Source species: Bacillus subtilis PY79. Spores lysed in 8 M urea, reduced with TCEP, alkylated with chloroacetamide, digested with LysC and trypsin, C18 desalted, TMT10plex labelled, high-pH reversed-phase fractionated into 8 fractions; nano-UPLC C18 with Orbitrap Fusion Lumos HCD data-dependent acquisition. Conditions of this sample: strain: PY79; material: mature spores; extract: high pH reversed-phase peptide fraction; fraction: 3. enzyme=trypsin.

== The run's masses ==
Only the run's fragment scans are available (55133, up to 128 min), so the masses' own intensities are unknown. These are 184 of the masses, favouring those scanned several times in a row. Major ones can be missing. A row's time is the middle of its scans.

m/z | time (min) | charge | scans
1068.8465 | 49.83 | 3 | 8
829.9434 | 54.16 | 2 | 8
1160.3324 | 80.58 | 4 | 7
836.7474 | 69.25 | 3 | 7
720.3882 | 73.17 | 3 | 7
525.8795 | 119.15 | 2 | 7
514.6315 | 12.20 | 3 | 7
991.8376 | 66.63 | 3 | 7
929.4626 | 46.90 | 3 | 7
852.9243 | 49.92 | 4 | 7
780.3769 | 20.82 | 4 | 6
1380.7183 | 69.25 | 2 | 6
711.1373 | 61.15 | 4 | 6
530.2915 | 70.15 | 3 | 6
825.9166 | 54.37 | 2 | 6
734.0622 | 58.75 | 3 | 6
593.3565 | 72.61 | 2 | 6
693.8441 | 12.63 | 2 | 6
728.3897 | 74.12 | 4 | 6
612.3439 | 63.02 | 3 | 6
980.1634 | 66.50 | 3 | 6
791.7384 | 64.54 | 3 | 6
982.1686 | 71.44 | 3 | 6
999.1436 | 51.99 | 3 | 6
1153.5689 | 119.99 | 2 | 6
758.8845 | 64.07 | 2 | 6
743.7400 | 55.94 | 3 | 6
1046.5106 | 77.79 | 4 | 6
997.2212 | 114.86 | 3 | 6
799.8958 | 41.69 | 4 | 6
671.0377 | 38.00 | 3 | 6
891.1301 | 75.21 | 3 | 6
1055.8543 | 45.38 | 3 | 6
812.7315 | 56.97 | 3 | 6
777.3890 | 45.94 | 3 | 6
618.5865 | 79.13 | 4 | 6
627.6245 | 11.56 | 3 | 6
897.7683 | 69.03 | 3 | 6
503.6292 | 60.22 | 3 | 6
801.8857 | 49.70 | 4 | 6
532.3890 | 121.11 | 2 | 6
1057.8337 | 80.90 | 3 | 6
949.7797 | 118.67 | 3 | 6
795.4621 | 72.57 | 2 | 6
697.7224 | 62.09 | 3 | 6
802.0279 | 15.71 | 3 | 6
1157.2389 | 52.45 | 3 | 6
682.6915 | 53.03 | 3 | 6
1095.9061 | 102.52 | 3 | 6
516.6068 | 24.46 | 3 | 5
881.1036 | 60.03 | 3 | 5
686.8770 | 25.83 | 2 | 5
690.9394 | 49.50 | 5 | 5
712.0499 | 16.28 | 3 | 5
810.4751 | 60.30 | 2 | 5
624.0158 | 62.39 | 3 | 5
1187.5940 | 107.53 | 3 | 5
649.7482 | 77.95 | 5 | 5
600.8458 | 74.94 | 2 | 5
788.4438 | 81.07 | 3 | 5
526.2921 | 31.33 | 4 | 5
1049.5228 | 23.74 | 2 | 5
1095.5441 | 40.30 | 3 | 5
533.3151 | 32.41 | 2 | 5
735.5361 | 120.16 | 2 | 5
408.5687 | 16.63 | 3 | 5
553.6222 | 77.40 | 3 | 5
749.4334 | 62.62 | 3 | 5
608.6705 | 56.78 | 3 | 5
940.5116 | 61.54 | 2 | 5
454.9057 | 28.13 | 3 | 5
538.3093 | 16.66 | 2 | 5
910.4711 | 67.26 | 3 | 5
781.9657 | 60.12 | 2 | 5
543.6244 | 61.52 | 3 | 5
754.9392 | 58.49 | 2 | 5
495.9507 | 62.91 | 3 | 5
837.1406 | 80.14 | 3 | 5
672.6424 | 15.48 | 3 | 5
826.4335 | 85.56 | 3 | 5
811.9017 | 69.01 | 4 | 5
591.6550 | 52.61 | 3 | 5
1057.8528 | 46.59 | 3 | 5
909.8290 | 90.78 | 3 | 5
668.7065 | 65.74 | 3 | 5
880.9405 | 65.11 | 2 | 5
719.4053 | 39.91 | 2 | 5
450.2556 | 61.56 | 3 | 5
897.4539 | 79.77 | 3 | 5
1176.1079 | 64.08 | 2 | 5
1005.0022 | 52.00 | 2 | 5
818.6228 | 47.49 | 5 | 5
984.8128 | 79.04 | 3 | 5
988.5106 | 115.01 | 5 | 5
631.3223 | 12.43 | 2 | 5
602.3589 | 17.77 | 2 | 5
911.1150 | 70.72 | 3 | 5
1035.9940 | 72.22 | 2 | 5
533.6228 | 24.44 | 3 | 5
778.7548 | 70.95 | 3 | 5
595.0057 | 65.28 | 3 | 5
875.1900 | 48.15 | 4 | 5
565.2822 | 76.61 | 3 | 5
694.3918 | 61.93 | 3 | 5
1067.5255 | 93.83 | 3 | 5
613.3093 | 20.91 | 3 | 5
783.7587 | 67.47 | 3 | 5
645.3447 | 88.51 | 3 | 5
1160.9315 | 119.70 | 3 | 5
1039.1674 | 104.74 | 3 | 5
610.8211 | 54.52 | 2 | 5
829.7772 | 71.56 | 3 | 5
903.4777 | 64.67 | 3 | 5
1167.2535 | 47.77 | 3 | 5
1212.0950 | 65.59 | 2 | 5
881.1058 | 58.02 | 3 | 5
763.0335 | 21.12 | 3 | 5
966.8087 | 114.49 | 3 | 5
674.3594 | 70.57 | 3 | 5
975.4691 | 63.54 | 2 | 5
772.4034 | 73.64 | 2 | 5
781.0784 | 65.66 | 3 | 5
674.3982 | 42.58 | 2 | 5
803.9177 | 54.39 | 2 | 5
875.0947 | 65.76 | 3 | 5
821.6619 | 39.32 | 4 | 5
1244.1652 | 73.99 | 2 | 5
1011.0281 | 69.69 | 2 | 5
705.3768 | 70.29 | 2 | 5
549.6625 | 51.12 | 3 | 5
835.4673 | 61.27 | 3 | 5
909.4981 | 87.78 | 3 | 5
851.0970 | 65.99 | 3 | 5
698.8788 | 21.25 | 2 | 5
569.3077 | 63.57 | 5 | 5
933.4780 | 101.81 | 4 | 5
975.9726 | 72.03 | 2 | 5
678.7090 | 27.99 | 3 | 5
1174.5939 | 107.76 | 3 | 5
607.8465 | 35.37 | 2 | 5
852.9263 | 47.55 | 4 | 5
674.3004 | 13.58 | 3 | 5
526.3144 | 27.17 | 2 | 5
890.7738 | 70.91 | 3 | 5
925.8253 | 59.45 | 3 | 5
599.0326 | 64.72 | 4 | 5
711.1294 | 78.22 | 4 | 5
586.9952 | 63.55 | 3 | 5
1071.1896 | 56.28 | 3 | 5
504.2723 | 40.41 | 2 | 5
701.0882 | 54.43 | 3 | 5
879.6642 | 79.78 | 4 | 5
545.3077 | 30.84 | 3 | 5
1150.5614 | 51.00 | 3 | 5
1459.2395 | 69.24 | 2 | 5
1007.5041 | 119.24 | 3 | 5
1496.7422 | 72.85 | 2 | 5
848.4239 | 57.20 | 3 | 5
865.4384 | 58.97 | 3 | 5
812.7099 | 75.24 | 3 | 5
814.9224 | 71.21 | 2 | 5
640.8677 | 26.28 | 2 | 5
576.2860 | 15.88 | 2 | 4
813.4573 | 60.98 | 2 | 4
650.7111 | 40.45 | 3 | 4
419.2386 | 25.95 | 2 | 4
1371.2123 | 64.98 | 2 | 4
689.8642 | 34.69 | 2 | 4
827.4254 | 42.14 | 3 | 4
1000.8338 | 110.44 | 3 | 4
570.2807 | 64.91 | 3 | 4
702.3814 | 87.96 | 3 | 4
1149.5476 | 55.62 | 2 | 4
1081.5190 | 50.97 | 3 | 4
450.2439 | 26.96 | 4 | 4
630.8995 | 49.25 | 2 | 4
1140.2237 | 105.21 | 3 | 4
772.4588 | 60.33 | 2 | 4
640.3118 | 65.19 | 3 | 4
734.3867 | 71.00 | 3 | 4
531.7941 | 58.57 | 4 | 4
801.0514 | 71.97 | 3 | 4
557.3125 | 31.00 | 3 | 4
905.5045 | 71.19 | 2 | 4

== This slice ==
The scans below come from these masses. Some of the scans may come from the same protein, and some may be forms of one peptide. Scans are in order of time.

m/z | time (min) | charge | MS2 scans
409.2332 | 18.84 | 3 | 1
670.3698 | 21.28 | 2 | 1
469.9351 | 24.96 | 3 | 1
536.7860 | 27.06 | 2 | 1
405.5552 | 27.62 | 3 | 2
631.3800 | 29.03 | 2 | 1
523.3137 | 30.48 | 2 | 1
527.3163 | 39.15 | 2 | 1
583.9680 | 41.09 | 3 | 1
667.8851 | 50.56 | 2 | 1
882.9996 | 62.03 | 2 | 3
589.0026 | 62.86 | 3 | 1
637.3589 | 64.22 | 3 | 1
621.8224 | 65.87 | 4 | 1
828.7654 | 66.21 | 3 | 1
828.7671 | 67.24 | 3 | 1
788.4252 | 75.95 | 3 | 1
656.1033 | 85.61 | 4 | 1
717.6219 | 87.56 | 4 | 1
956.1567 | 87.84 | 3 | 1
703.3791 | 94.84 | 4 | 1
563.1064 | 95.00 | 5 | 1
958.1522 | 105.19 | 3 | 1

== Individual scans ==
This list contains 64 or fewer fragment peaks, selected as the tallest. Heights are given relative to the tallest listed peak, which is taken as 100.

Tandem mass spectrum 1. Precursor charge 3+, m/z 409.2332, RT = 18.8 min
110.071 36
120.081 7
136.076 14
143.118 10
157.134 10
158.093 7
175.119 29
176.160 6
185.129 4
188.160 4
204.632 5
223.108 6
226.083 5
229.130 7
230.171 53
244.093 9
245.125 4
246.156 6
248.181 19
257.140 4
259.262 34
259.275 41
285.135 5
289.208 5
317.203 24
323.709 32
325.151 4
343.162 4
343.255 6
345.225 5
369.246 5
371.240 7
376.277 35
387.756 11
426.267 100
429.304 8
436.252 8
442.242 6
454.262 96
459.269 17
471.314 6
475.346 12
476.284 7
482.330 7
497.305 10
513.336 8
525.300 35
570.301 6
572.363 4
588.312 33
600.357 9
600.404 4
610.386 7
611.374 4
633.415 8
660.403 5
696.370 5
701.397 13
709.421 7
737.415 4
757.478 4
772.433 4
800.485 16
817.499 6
First choice: [TMT6plex]-SHAIENVAR [99%]
Protein: Glycine--tRNA ligase beta subunit (glyS, P54381)
Fragment annotation:
mz,ion
110.071,imm. H
157.134,int(AI-28)
158.093,y1-17
175.119,y1
185.129,int(AI)
226.083,int(EN-18)
229.130,y2-17
230.171,intact tag
244.093,int(EN)
246.156,y2
289.208,a1
317.203,b1
325.151,int(ENV-18)
343.162,int(ENV)
345.225,y3
426.267,a2
436.252,b2-18
442.242,y4-17
454.262,b2
459.269,y4
497.305,a3
525.300,b3
570.301,y5-18
588.312,y5
701.397,y6
772.433,y7

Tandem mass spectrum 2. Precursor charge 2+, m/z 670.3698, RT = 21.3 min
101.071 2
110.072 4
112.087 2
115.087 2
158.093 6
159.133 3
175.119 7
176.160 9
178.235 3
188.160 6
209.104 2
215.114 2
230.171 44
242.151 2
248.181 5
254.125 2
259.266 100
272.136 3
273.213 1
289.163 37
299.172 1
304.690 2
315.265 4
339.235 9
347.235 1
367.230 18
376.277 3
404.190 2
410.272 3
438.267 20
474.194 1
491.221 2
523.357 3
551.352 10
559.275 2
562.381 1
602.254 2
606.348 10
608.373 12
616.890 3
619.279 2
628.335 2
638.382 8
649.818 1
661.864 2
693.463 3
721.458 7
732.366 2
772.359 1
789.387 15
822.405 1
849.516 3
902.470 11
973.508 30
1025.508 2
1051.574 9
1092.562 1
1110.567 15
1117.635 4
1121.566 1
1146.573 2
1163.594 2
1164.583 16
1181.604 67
First choice: [TMT6plex]-HAIGLQSDGGR [99%]
Protein: PTS system glucose-specific EIICBA component (ptsG, P20166)
Fragment annotation:
mz,ion
101.071,imm. Q
110.072,imm. H
112.087,imm. R-17
158.093,y1-17
175.119,y1
215.114,y2-17
230.171,intact tag
242.151,int(LQ)
272.136,y3-17
289.163,y3
299.172,int(GLQ)
339.235,a1
367.230,b1
404.190,y4
410.272,a2
438.267,b2
474.194,y5-17
491.221,y5
523.357,a3
551.352,b3
602.254,y6-17
608.373,b4
619.279,y6
693.463,a5
721.458,b5
732.366,y7
772.359,y8-17
789.387,y8
849.516,b6
902.470,y9
973.508,y10
1051.574,b8

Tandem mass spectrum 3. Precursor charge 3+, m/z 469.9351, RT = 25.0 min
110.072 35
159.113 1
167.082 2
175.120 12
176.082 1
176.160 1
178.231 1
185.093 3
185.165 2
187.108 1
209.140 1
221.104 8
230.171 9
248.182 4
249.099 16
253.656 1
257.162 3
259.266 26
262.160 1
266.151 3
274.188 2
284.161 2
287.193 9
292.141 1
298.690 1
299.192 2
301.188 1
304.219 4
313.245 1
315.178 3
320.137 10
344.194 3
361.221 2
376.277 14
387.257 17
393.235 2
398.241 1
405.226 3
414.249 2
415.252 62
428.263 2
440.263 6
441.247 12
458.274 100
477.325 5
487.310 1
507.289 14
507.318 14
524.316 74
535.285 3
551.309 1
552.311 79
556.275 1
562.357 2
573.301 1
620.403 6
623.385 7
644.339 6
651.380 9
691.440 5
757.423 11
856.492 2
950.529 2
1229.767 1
First choice: [TMT6plex]-GQHVIADPSVR [99%]
Protein: Glycine--tRNA ligase beta subunit (glyS, P54381)
Fragment annotation:
mz,ion
110.072,imm. H
159.113,int(SV-28)
167.082,int(PS-18)
175.120,y1
185.093,int(PS)
187.108,int(SV)
230.171,intact tag
257.162,y2-17
266.151,int(PSV-18)
274.188,y2
284.161,int(PSV)
287.193,b1
344.194,y3-17
361.221,y3
387.257,a2
415.252,b2
440.263,y4-18
441.247,y4-17
458.274,y4
524.316,a3
535.285,b3-17
552.311,b3
556.275,y5-17
573.301,y5
623.385,a4
644.339,y6
651.380,b4
757.423,y7
856.492,y8
950.529,b7

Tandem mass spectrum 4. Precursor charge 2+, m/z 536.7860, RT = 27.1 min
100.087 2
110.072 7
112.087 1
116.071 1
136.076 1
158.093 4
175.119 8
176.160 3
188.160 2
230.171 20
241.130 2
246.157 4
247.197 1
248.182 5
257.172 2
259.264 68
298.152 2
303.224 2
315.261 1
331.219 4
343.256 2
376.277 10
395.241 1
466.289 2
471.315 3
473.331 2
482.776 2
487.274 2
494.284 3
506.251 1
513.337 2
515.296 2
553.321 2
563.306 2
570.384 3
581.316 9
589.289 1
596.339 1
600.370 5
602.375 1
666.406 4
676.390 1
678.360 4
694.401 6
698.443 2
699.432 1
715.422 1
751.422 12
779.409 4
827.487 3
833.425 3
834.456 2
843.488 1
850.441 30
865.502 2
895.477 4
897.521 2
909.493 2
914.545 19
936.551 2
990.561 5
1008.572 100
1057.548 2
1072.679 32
First choice: [TMT6plex]-TYSLGM[Oxidation]R [90%]
Protein: Uncharacterized ABC transporter ATP-binding protein YdbJ (ydbJ, P96605) (or a close relative)
Fragment annotation:
mz,ion
112.087,imm. R-17
136.076,imm. Y
158.093,y1-17
175.119,y1
230.171,intact tag
303.224,a1
331.219,b1
466.289,a2
494.284,b2
515.296,y5-64
553.321,a3
563.306,b3-18
581.316,b3
666.406,a4
676.390,b4-18
678.360,y6-64
694.401,b4
751.422,b5
834.456,b6-64

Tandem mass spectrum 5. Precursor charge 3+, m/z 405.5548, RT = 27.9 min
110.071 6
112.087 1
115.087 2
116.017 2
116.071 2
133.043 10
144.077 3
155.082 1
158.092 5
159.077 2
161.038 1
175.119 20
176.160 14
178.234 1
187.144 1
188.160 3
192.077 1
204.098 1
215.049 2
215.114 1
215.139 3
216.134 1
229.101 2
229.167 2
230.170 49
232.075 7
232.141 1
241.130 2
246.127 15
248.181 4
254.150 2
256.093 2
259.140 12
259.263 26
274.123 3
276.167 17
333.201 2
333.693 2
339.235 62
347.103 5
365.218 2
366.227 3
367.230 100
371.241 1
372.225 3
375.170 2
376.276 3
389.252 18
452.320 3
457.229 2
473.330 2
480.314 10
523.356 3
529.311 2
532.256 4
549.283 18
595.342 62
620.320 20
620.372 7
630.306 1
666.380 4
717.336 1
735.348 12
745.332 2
First choice: [TMT6plex]-HLDAC[Carbamidomethyl]ITR [99%]
Protein: PTS system glucose-specific EIICBA component (ptsG, P20166)
Fragment annotation:
mz,ion
110.071,imm. H
112.087,imm. R-17
133.043,imm. C(cam)
158.092,y1-17
175.119,y1
187.144,int(IT-28)
215.139,int(IT)
230.170,intact tag
232.075,int(AC[Carbamidomethyl])
246.127,int(C[Carbamidomethyl]I-28)
259.140,y2-17
274.123,int(C[Carbamidomethyl]I)
276.167,y2
333.693,b4^2+
339.235,a1
347.103,int(DAC[Carbamidomethyl])
367.230,b1
371.241,y3-18
372.225,y3-17
375.170,int(C[Carbamidomethyl]IT)
389.252,y3
452.320,a2
480.314,b2
532.256,y4-17
549.283,y4
595.342,b3
620.320,y5
666.380,b4
717.336,y6-18
735.348,y6

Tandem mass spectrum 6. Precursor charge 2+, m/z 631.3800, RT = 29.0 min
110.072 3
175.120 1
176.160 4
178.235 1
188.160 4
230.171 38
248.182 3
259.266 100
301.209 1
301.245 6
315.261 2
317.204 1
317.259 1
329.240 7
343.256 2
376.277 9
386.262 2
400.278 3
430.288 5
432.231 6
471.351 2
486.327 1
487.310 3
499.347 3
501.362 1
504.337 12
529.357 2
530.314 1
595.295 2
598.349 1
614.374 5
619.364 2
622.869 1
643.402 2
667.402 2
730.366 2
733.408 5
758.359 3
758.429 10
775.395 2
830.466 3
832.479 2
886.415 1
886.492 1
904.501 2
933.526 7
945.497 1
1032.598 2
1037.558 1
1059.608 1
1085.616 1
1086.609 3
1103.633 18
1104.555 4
First choice: [TMT6plex]-VTVNDQK[TMT6plex] [99%]
Protein: PTS system glucose-specific EIICBA component (ptsG, P20166)
Fragment annotation:
mz,ion
230.171,intact tag
301.245,a1
329.240,b1
376.277,y1
430.288,b2
486.327,y2-18
487.310,y2-17
501.362,a3
504.337,y2
529.357,b3
619.364,y3
622.869,precursor-17^2+
643.402,b4
733.408,y4
758.429,b5
832.479,y5
886.492,b6
933.526,y6

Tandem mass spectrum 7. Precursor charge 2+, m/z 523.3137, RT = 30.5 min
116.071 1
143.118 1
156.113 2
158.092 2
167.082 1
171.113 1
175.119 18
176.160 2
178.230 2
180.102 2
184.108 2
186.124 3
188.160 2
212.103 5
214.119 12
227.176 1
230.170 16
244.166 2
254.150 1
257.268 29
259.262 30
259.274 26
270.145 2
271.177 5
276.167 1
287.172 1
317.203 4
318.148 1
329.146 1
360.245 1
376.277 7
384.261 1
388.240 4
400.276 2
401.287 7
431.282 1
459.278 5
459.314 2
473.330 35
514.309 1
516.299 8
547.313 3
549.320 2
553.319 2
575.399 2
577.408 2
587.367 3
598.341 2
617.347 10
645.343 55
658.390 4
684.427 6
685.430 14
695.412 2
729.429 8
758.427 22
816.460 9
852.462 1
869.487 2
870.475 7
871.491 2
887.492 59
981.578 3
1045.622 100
First choice: [TMT6plex]-SAAGEIIR [99%]
Protein: PTS system glucose-specific EIICBA component (ptsG, P20166)
Fragment annotation:
mz,ion
158.092,y1-17
175.119,y1
230.170,intact tag
271.177,y2-17
317.203,b1
329.146,int(AAGE)
360.245,a2
384.261,y3-17
388.240,b2
401.287,y3
431.282,a3
459.278,b3
514.309,precursor-18^2+
516.299,b4
617.347,a5
645.343,b5
658.390,y6
729.429,y7
758.427,b6
1045.622,precursor

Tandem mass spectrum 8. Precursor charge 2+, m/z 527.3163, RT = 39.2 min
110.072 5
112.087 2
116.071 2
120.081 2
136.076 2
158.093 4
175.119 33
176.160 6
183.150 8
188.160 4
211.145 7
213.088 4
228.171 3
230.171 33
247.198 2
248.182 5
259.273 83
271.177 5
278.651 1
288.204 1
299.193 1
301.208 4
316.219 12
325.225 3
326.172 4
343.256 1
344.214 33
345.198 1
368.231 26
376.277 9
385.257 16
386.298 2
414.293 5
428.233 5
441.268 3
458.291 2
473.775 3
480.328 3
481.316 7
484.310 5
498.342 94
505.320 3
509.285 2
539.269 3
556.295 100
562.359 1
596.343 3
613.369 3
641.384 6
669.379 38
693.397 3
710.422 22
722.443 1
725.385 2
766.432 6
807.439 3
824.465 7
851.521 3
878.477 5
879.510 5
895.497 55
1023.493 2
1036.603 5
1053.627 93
First choice: [TMT6plex]-NPDIPLR [99%]
Protein: Probable tRNA sulfurtransferase (thiI, O34595)
Fragment annotation:
mz,ion
112.087,imm. R-17
158.093,y1-17
175.119,y1
183.150,int(IP-28)
211.145,int(IP)
213.088,int(PD)
230.171,intact tag
271.177,y2-17
288.204,y2
316.219,a1
326.172,int(PDI)
344.214,b1
368.231,y3-17
385.257,y3
441.268,b2
480.328,y4-18
481.316,y4-17
498.342,y4
539.269,b3-17
556.295,b3
596.343,y5-17
613.369,y5
641.384,a4
669.379,b4
693.397,y6-17
710.422,y6
766.432,b5
851.521,a6
879.510,b6
1053.627,precursor

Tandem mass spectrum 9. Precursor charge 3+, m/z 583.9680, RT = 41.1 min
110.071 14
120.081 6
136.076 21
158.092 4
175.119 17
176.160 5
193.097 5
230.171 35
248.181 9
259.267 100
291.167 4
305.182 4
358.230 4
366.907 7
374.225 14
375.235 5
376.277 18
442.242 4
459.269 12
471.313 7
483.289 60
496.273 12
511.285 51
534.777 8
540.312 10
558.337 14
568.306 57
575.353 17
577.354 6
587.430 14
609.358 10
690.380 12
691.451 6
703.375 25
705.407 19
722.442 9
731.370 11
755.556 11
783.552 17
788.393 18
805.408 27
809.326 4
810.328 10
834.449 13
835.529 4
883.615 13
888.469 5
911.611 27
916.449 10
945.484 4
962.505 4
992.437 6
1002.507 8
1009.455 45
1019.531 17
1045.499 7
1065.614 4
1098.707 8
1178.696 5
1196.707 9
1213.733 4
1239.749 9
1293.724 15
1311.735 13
First choice: [TMT6plex]-GSHGYGQEFVNAVR [99%]
Protein: Uncharacterized peptidase YuxL (yuxL, P39839)
Fragment annotation:
mz,ion
110.071,imm. H
120.081,imm. F
136.076,imm. Y
158.092,y1-17
175.119,y1
230.171,intact tag
374.225,b2
442.242,y4-17
459.269,y4
483.289,a3
511.285,b3
540.312,a4
558.337,y5
568.306,b4
703.375,a5
705.407,y6
731.370,b5
788.393,b6
834.449,y7
916.449,b7
945.484,y8-17
962.505,y8
1002.507,y9-17
1019.531,y9
1045.499,b8

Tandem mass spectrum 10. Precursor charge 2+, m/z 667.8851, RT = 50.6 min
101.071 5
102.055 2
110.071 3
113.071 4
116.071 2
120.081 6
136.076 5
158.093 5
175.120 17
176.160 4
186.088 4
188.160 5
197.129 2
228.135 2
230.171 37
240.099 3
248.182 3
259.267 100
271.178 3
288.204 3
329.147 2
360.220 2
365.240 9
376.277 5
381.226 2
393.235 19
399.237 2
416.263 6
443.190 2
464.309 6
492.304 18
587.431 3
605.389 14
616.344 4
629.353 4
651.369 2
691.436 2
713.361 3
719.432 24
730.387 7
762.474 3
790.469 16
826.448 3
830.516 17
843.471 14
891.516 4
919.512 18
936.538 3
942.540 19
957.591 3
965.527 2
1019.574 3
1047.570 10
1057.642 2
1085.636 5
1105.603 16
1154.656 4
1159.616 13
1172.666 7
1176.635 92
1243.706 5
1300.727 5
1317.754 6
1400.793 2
First choice: [TMT6plex]-YVLNAEQIR [99%]
Protein: Glycine--tRNA ligase beta subunit (glyS, P54381)
Fragment annotation:
mz,ion
101.071,imm. Q
102.055,imm. E
136.076,imm. Y
158.093,y1-17
175.120,y1
230.171,intact tag
271.178,y2-17
288.204,y2
329.147,int(AEQ)
365.240,a1
393.235,b1
399.237,y3-17
416.263,y3
443.190,int(NAEQ)
464.309,a2
492.304,b2
605.389,b3
616.344,y5
691.436,a4
713.361,y6-17
719.432,b4
730.387,y6
762.474,a5
790.469,b5
826.448,y7-17
843.471,y7
891.516,a6
919.512,b6
942.540,y8
1019.574,a7
1047.570,b7

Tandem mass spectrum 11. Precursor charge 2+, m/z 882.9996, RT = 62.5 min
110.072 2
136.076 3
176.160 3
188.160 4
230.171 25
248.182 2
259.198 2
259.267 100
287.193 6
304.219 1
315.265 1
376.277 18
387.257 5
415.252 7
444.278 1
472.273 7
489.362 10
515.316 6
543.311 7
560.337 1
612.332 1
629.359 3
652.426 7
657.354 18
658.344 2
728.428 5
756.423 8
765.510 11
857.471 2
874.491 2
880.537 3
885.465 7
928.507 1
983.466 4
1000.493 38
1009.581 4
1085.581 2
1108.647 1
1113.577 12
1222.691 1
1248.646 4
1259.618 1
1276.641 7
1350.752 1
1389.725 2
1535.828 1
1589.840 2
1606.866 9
First choice: [TMT6plex]-GQGANVEDLYIK[TMT6plex] [99%]
Protein: Glycine--tRNA ligase beta subunit (glyS, P54381)
Fragment annotation:
mz,ion
136.076,imm. Y
230.171,intact tag
259.198,a1
287.193,b1
376.277,y1
387.257,a2
415.252,b2
444.278,a3
472.273,b3
489.362,y2
515.316,a4
543.311,b4
629.359,a5
652.426,y3
657.354,b5
728.428,a6
756.423,b6
765.510,y4
857.471,a7
874.491,precursor-17^2+
880.537,y5
885.465,b7
983.466,b8-17
1000.493,b8
1009.581,y6
1085.581,a9
1108.647,y7
1113.577,b9
1222.691,y8
1248.646,a10
1259.618,b10-17
1276.641,b10
1350.752,y10
1389.725,b11

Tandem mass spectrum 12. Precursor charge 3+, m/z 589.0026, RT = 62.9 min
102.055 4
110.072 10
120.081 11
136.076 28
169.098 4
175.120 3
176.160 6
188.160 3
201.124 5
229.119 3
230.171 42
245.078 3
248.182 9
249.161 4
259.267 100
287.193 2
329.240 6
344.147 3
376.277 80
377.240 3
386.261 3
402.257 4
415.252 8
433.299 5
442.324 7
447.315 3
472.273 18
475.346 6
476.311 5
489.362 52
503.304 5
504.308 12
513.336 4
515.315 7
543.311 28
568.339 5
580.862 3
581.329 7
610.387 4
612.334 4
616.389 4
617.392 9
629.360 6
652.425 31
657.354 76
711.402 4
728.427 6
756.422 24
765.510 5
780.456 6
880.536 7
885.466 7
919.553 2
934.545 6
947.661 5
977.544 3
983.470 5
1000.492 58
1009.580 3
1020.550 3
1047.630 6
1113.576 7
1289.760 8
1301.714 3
Same neutral mass as scan 11, at another charge and at about the same time. Shared peaks include scan 11's b8, b9, y1, y2, y3, y4, y5 and y6.
First choice: [TMT6plex]-GQGANVEDLYIK[TMT6plex] [99%]
Protein: Glycine--tRNA ligase beta subunit (glyS, P54381)
Fragment annotation:
mz,ion
102.055,imm. E
136.076,imm. Y
201.124,int(VE-28)
229.119,int(VE)
230.171,intact tag
245.078,int(ED)
287.193,b1
344.147,int(VED)
376.277,y1
415.252,b2
472.273,b3
489.362,y2
515.315,a4
543.311,b4
629.360,a5
652.425,y3
657.354,b5
728.427,a6
756.422,b6
765.510,y4
880.536,y5
885.466,b7
983.470,b8-17
1000.492,b8
1009.580,y6
1113.576,b9

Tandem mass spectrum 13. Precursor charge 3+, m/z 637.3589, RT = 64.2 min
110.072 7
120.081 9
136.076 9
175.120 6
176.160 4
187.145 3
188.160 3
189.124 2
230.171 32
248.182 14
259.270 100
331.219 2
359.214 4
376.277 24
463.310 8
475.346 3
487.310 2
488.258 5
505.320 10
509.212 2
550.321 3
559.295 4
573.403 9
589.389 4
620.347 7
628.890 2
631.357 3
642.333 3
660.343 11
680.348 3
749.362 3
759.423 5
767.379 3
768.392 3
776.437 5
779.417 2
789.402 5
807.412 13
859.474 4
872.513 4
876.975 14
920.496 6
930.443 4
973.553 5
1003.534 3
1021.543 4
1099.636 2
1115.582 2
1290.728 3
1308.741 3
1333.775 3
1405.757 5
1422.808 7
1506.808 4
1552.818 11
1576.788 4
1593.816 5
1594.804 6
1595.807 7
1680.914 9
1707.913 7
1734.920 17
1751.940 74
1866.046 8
First choice: [TMT6plex]-EEATFLTIRDEK[TMT6plex] [99%]
Protein: Probable tRNA sulfurtransferase (thiI, O34595)
Fragment annotation:
mz,ion
120.081,imm. F
230.171,intact tag
331.219,a1
359.214,b1
376.277,y1
487.310,y2-18
488.258,b2
505.320,y2
559.295,b3
620.347,y3
631.357,precursor-18^3+
642.333,b4-18
660.343,b4
759.423,y4-17
779.417,a5
789.402,b5-18
807.412,b5
872.513,y5-17
920.496,b6
973.553,y6-17
1003.534,b7-18
1021.543,b7
1290.728,b9
1333.775,y9-18
1405.757,b10
1422.808,y10

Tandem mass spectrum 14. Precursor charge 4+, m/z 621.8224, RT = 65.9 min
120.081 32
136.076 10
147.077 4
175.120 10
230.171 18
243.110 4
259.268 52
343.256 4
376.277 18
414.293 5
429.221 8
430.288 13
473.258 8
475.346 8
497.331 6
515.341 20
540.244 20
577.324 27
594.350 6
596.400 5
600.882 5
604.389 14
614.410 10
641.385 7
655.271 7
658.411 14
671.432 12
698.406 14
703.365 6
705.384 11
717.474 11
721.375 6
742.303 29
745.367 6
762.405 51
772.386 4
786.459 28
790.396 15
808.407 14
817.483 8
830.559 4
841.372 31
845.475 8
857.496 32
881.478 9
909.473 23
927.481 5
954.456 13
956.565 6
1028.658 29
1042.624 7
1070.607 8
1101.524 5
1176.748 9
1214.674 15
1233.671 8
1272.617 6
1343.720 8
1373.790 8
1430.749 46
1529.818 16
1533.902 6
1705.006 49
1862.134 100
First choice: [TMT6plex]-GEGFTSFVSEGDRVEPGQK[TMT6plex] [99%]
Protein: PTS system glucose-specific EIICBA component (ptsG, P20166)
Fragment annotation:
mz,ion
120.081,imm. F
230.171,intact tag
376.277,y1
473.258,b3
641.385,y4-17
658.411,y4
703.365,b5-18
721.375,b5
790.396,b6-18
808.407,b6
1042.624,y7
1214.674,y9
1343.720,y10
1430.749,y11
1529.818,y12

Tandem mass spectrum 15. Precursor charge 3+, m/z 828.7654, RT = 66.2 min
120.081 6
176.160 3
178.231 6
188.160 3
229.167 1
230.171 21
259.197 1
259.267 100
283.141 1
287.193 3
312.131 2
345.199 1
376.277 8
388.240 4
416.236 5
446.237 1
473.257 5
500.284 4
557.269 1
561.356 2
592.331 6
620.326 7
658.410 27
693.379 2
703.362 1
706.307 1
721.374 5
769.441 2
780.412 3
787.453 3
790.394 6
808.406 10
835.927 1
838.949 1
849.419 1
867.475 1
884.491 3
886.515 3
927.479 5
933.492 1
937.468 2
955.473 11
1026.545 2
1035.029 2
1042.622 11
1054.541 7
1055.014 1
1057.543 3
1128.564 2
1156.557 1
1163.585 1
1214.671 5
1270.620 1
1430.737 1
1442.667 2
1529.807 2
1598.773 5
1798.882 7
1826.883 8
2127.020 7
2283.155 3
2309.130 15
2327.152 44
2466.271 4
Same neutral mass as scan 14, in a different charge state and at about the same time. The peaks in common include that scan's b5, b6, y1, y4, y7, y9, y11 and y12.
First choice: [TMT6plex]-GEGFTSFVSEGDRVEPGQK[TMT6plex] [99%]
Protein: PTS system glucose-specific EIICBA component (ptsG, P20166)
Fragment annotation:
mz,ion
120.081,imm. F
230.171,intact tag
259.197,a1
283.141,int(PGQ)
287.193,b1
376.277,y1
388.240,a2
416.236,b2
473.257,b3
561.356,y3
592.331,a4
620.326,b4
658.410,y4
693.379,a5
703.362,b5-18
721.374,b5
769.441,y5-18
780.412,a6
787.453,y5
790.394,b6-18
808.406,b6
838.949,y13^2+
849.419,b14^2+
886.515,y6
927.479,a7
937.468,b7-18
955.473,b7
1026.545,a8
1035.029,y17^2+
1042.622,y7
1054.541,b8
1055.014,b18^2+
1214.671,y9
1270.620,b10
1430.737,y11
1442.667,b12
1529.807,y12
1598.773,b13
1798.882,a15
1826.883,b15

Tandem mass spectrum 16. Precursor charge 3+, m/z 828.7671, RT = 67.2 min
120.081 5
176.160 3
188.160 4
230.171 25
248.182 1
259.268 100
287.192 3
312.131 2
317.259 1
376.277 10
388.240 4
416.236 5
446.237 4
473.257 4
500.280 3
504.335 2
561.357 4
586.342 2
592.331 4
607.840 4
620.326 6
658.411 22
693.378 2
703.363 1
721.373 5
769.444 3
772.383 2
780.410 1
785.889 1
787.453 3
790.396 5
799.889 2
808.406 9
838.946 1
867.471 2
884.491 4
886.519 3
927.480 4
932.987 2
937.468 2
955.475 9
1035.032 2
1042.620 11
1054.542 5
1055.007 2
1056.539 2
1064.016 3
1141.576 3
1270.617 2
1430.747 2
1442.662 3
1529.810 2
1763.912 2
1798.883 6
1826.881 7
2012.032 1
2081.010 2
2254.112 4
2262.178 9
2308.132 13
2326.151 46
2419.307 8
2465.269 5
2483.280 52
Same precursor as scan 15. The peaks in common include that scan's y4, y5, y6, y7, y11, y12, y13^2+ and y17^2+.
First choice: [TMT6plex]-GEGFTSFVSEGDRVEPGQK[TMT6plex] [99%]
Protein: PTS system glucose-specific EIICBA component (ptsG, P20166)
Fragment annotation:
mz,ion
120.081,imm. F
230.171,intact tag
287.192,b1
376.277,y1
388.240,a2
416.236,b2
473.257,b3
504.335,y2
561.357,y3
592.331,a4
607.840,y9^2+
620.326,b4
658.411,y4
693.378,a5
703.363,b5-18
721.373,b5
769.444,y5-18
780.410,a6
787.453,y5
790.396,b6-18
799.889,b13^2+
808.406,b6
838.946,y13^2+
886.519,y6
927.480,a7
932.987,y15^2+
937.468,b7-18
955.475,b7
1035.032,y17^2+
1042.620,y7
1054.542,b8
1055.007,b18^2+
1141.576,b9
1270.617,b10
1430.747,y11
1442.662,b12
1529.810,y12
1763.912,y14
1798.883,a15
1826.881,b15
2012.032,y16

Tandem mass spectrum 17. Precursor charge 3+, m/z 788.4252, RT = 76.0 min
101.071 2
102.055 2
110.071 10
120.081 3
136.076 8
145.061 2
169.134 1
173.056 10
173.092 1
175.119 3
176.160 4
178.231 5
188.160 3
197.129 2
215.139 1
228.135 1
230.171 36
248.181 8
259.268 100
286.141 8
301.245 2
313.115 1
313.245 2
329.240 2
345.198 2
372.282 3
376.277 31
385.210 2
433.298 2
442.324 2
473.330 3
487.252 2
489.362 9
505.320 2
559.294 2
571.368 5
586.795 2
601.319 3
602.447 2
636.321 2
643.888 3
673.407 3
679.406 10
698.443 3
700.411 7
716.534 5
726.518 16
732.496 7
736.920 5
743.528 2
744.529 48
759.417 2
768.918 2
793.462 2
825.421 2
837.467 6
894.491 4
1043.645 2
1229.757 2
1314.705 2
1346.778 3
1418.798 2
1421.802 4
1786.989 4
First choice: [TMT6plex]-LIDEHGYN[Deamidated]STSANELLK[TMT6plex] [65%] / [TMT6plex]-LIDEHGYNSTSANELLK[TMT6plex] isolated at M+1 [20%] / another sequence or form [15%]
A deamidated peptide is hard to tell from a heavier isotope of the unmodified one.
Protein: ATP-dependent protease PrkA (prkA, P39134)
Fragment annotation, assuming the first:
mz,ion
102.055,imm. E
110.071,imm. H
136.076,imm. Y
230.171,intact tag
376.277,y1
489.362,y2
571.368,b3
586.795,b8^2+
602.447,y3
700.411,b4
837.467,b5
894.491,b6

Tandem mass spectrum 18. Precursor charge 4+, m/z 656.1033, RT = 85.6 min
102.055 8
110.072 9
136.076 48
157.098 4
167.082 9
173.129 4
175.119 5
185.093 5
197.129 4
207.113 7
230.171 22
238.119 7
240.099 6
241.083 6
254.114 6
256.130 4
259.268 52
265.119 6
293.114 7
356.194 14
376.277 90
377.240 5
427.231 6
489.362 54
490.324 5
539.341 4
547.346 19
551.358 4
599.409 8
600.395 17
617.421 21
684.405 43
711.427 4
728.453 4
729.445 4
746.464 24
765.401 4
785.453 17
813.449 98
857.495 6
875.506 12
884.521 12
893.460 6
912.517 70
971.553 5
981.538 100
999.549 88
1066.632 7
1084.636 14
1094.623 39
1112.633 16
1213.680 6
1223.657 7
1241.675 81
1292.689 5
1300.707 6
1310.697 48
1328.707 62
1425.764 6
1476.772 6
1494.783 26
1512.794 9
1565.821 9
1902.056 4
First choice: [TMT6plex]-FLGHEVSIESPSAYEEQLK[TMT6plex] [99%]
Protein: Glycine--tRNA ligase beta subunit (glyS, P54381)
Fragment annotation:
mz,ion
102.055,imm. E
110.072,imm. H
136.076,imm. Y
157.098,int(SP-28)
167.082,int(SP-18)
185.093,int(SP)
230.171,intact tag
238.119,int(PSA-18)
256.130,int(PSA)
265.119,int(YE-28)
293.114,int(YE)
376.277,y1
377.240,b1
489.362,y2
490.324,b2
547.346,b3
599.409,y3-18
600.395,y3-17
617.421,y3
684.405,b4
728.453,y4-18
746.464,y4
785.453,a5
813.449,b5
857.495,y5-18
875.506,y5
884.521,a6
912.517,b6
971.553,a7
981.538,b7-18
999.549,b7
1084.636,a8
1094.623,b8-18
1112.633,b8
1213.680,a9
1223.657,b9-18
1241.675,b9
1300.707,a10
1310.697,b10-18
1328.707,b10
1425.764,b11
1494.783,b12-18
1512.794,b12
1565.821,b13-18

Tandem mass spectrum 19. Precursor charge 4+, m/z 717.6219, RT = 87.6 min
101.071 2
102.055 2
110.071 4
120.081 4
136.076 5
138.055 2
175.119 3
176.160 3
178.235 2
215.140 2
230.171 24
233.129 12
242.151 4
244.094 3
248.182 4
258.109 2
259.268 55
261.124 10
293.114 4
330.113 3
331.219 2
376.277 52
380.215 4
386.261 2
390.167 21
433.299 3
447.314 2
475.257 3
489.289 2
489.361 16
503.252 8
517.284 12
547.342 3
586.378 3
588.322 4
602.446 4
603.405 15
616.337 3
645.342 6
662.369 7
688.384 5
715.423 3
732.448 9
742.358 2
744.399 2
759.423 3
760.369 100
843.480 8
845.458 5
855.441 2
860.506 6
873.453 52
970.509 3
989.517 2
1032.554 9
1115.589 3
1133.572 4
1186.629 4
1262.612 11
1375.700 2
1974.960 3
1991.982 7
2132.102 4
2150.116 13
First choice: [TMT6plex]-TGEAGDLPYEILQAM[Oxidation]GDQENIK[TMT6plex] isolated at M+1 [98%]
Protein: PTS system glucose-specific EIICBA component (ptsG, P20166)
Fragment annotation:
mz,ion
101.071,imm. Q
102.055,imm. E
136.076,imm. Y
230.171,intact tag
233.129,int(PY-28)
242.151,int(LQ)
244.094,int(DQ)
258.109,int(QE)
261.124,int(PY)
293.114,int(YE)
331.219,b1
376.277,y1
390.167,int(PYE)
489.289,a3
489.361,y2
503.252,int(LPYE)
517.284,b3
586.378,y3-17
588.322,b4
603.405,y3
616.337,int(PYEIL)
645.342,b5
715.423,y4-17
732.448,y4
742.358,b6-18
744.399,int(PYEILQ)
760.369,b6
843.480,y5-17
845.458,a7
855.441,b7-18
860.506,y5
873.453,b7
970.509,b8
1032.554,y7
1115.589,y8-64
1133.572,b9
1186.629,y9-64
1262.612,b10
1375.700,b11

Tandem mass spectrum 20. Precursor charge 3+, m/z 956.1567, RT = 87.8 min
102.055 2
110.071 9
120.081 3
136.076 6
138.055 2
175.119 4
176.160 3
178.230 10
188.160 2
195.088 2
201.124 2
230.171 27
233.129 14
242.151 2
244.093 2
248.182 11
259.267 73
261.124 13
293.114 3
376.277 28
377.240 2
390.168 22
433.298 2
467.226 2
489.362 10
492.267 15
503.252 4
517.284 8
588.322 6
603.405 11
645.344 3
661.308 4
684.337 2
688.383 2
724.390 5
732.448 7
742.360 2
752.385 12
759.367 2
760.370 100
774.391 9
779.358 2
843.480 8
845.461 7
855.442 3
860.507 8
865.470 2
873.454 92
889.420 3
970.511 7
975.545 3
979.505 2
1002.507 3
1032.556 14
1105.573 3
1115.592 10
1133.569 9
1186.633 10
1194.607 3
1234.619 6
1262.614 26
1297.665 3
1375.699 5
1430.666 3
First choice: [TMT6plex]-TGEAGDLPYEILQAM[Oxidation]GDQENIK[TMT6plex] [99%]
Protein: PTS system glucose-specific EIICBA component (ptsG, P20166)
Fragment annotation:
mz,ion
102.055,imm. E
136.076,imm. Y
230.171,intact tag
233.129,int(PY-28)
242.151,int(LQ)
244.093,int(DQ)
261.124,int(PY)
293.114,int(YE)
376.277,y1
390.168,int(PYE)
489.362,y2
503.252,int(LPYE)
517.284,b3
588.322,b4
603.405,y3
645.344,b5
732.448,y4
742.360,b6-18
760.370,b6
843.480,y5-17
845.461,a7
855.442,b7-18
860.507,y5
873.454,b7
970.511,b8
1032.556,y7
1105.573,a9
1115.592,y8-64
1133.569,b9
1186.633,y9-64
1234.619,a10
1262.614,b10
1375.699,b11

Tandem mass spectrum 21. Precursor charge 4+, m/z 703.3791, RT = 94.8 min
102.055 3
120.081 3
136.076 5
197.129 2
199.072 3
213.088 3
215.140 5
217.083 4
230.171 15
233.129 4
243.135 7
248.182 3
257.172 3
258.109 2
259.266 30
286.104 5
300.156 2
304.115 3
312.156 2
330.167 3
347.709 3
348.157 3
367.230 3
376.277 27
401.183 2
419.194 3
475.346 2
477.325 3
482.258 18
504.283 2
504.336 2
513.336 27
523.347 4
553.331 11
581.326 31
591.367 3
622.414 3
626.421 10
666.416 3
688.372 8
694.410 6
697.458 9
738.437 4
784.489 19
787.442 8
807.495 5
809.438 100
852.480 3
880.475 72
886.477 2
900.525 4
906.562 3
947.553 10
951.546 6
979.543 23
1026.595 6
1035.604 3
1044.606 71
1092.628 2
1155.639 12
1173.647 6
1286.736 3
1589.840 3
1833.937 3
First choice: [TMT6plex]-HDVIDAVLESSELEPYSALHK[TMT6plex] [99%]
Protein: Glycine--tRNA ligase beta subunit (glyS, P54381)
Fragment annotation:
mz,ion
102.055,imm. E
136.076,imm. Y
199.072,int(ES-18)
215.140,int(LE-28)
217.083,int(ES)
230.171,intact tag
243.135,int(LE)
257.172,y2^2+
286.104,int(ESS-18)
300.156,int(IDA)
304.115,int(ESS)
312.156,int(LES-18)
330.167,int(LES)
347.709,b4^2+
348.157,int(PYS)
367.230,b1
376.277,y1
419.194,int(PYSA)
482.258,b2
513.336,y2
553.331,a3
581.326,b3
626.421,y3
666.416,a4
694.410,b4
697.458,y4
784.489,y5
809.438,b5
852.480,a6
880.475,b6
947.553,y6
951.546,a7
979.543,b7
1026.595,y7-18
1044.606,y7
1092.628,b8
1155.639,y8-18
1173.647,y8
1286.736,y9
1589.840,y12

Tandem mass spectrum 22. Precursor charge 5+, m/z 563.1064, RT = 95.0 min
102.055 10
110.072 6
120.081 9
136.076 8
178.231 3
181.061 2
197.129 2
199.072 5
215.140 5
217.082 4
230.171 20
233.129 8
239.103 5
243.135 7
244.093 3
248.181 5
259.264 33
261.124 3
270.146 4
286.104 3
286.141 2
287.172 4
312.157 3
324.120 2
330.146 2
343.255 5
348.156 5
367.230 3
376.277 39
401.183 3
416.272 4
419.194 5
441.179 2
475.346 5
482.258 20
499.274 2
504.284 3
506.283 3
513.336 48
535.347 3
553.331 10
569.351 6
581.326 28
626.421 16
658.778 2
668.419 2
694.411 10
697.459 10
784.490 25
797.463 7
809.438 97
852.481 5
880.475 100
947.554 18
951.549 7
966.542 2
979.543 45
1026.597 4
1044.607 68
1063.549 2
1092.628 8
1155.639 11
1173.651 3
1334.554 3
First choice: [TMT6plex]-HDVIDAVLESSELEPYSALHK[TMT6plex] isolated at M+1 [99%]
Protein: Glycine--tRNA ligase beta subunit (glyS, P54381)
Fragment annotation:
mz,ion
102.055,imm. E
110.072,imm. H
136.076,imm. Y
199.072,int(ES-18)
215.140,int(LE-28)
217.082,int(ES)
230.171,intact tag
233.129,int(PY-28)
243.135,int(LE)
261.124,int(PY)
286.141,int(DAV)
330.146,int(PYS-18)
348.156,int(PYS)
367.230,b1
376.277,y1
419.194,int(PYSA)
482.258,b2
513.336,y2
553.331,a3
581.326,b3
626.421,y3
694.411,b4
697.459,y4
784.490,y5
809.438,b5
852.481,a6
880.475,b6
947.554,y6
951.549,a7
979.543,b7
1026.597,y7-18
1044.607,y7
1092.628,b8
1155.639,y8-18
1173.651,y8

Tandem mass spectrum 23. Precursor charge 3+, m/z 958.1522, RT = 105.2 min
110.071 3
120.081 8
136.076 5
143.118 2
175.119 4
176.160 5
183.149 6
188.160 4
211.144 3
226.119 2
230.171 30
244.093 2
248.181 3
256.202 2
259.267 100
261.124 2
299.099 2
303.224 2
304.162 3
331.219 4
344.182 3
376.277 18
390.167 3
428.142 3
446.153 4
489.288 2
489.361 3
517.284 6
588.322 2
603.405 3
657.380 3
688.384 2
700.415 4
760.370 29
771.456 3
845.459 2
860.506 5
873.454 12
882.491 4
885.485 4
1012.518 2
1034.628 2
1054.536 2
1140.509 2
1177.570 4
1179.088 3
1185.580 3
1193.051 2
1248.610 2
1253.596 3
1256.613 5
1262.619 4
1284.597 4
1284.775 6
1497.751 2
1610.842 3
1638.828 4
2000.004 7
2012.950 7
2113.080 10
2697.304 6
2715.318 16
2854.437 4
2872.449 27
Relative to scan 20, this peptide measures about 5.99 Da heavier. Recurring here: scan 20's b4, b6, b7, b10, y1, y2, y3 and y5.
First choice: [TMT6plex]-TGEAGDLPYEILQAMGDQENIK[TMT6plex] plus a sodium ion in place of a proton (+21.982 Da), site not determined [90%]
Protein: PTS system glucose-specific EIICBA component (ptsG, P20166)
Fragment annotation:
mz,ion
136.076,imm. Y
230.171,intact tag
244.093,int(AGD)
303.224,a1
331.219,b1
376.277,y1
390.167,int(PYE)
489.288,a3
489.361,y2
517.284,b3
588.322,b4
603.405,y3
760.370,b6
845.459,a7
860.506,y5
873.454,b7
1054.536,y7
1185.580,y8
1256.613,y9
1262.619,b10
1497.751,y11
1610.842,y12
2000.004,y15
2012.950,b17
2113.080,y16
2872.449,precursor

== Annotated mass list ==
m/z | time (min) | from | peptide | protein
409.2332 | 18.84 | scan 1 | [TMT6plex]-SHAIENVAR | glyS
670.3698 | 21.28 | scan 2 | [TMT6plex]-HAIGLQSDGGR | ptsG
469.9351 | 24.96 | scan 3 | [TMT6plex]-GQHVIADPSVR | glyS
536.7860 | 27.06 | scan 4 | [TMT6plex]-TYSLGM[Oxidation]R | ydbJ (or a close relative)
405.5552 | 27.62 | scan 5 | [TMT6plex]-HLDAC[Carbamidomethyl]ITR | ptsG
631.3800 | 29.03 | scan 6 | [TMT6plex]-VTVNDQK[TMT6plex] | ptsG
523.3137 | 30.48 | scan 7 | [TMT6plex]-SAAGEIIR | ptsG
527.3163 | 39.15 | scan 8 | [TMT6plex]-NPDIPLR | thiI
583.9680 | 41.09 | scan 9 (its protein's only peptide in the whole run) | [TMT6plex]-GSHGYGQEFVNAVR | yuxL (rests on one peptide)
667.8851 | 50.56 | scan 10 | [TMT6plex]-YVLNAEQIR | glyS
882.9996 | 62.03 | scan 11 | [TMT6plex]-GQGANVEDLYIK[TMT6plex] | glyS
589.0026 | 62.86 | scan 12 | [TMT6plex]-GQGANVEDLYIK[TMT6plex] | glyS
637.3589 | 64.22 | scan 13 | [TMT6plex]-EEATFLTIRDEK[TMT6plex] | thiI
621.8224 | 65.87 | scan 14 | [TMT6plex]-GEGFTSFVSEGDRVEPGQK[TMT6plex] | ptsG
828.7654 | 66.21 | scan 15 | [TMT6plex]-GEGFTSFVSEGDRVEPGQK[TMT6plex] | ptsG
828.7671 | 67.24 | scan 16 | [TMT6plex]-GEGFTSFVSEGDRVEPGQK[TMT6plex] | ptsG
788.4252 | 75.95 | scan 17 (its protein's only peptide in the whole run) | [TMT6plex]-LIDEHGYN[Deamidated]STSANELLK[TMT6plex] (uncertain) | prkA (rests on one peptide)
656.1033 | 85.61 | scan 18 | [TMT6plex]-FLGHEVSIESPSAYEEQLK[TMT6plex] | glyS
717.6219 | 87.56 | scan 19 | [TMT6plex]-TGEAGDLPYEILQAM[Oxidation]GDQENIK[TMT6plex] isolated at M+1 | ptsG
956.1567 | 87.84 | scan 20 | [TMT6plex]-TGEAGDLPYEILQAM[Oxidation]GDQENIK[TMT6plex] | ptsG
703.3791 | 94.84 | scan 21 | [TMT6plex]-HDVIDAVLESSELEPYSALHK[TMT6plex] | glyS
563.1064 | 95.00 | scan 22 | [TMT6plex]-HDVIDAVLESSELEPYSALHK[TMT6plex] isolated at M+1 | glyS
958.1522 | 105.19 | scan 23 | [TMT6plex]-TGEAGDLPYEILQAMGDQENIK[TMT6plex] and a sodium ion in place of a proton (+21.982 Da), position not fixed by the fragments | ptsG

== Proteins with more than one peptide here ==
- Scans 1, 3, 10, 11, 12, 18, 21 and 22: 6 peptides of Glycine--tRNA ligase beta subunit (glyS, P54381). These scans cover residues 97-108, 190-219, 306-314 and 525-554 of its 679 residues.
- Scans 2, 5, 6, 7, 14, 15, 16, 19, 20 and 23: 6 peptides of PTS system glucose-specific EIICBA component (ptsG, P20166). These scans cover residues 255-262, 435-464, 467-473, 605-615 and 630-648 of its 699 residues.
- Scans 8 and 13: 2 peptides of Probable tRNA sulfurtransferase (thiI, O34595). These scans cover residues 145-151 and 156-167 of its 401 residues.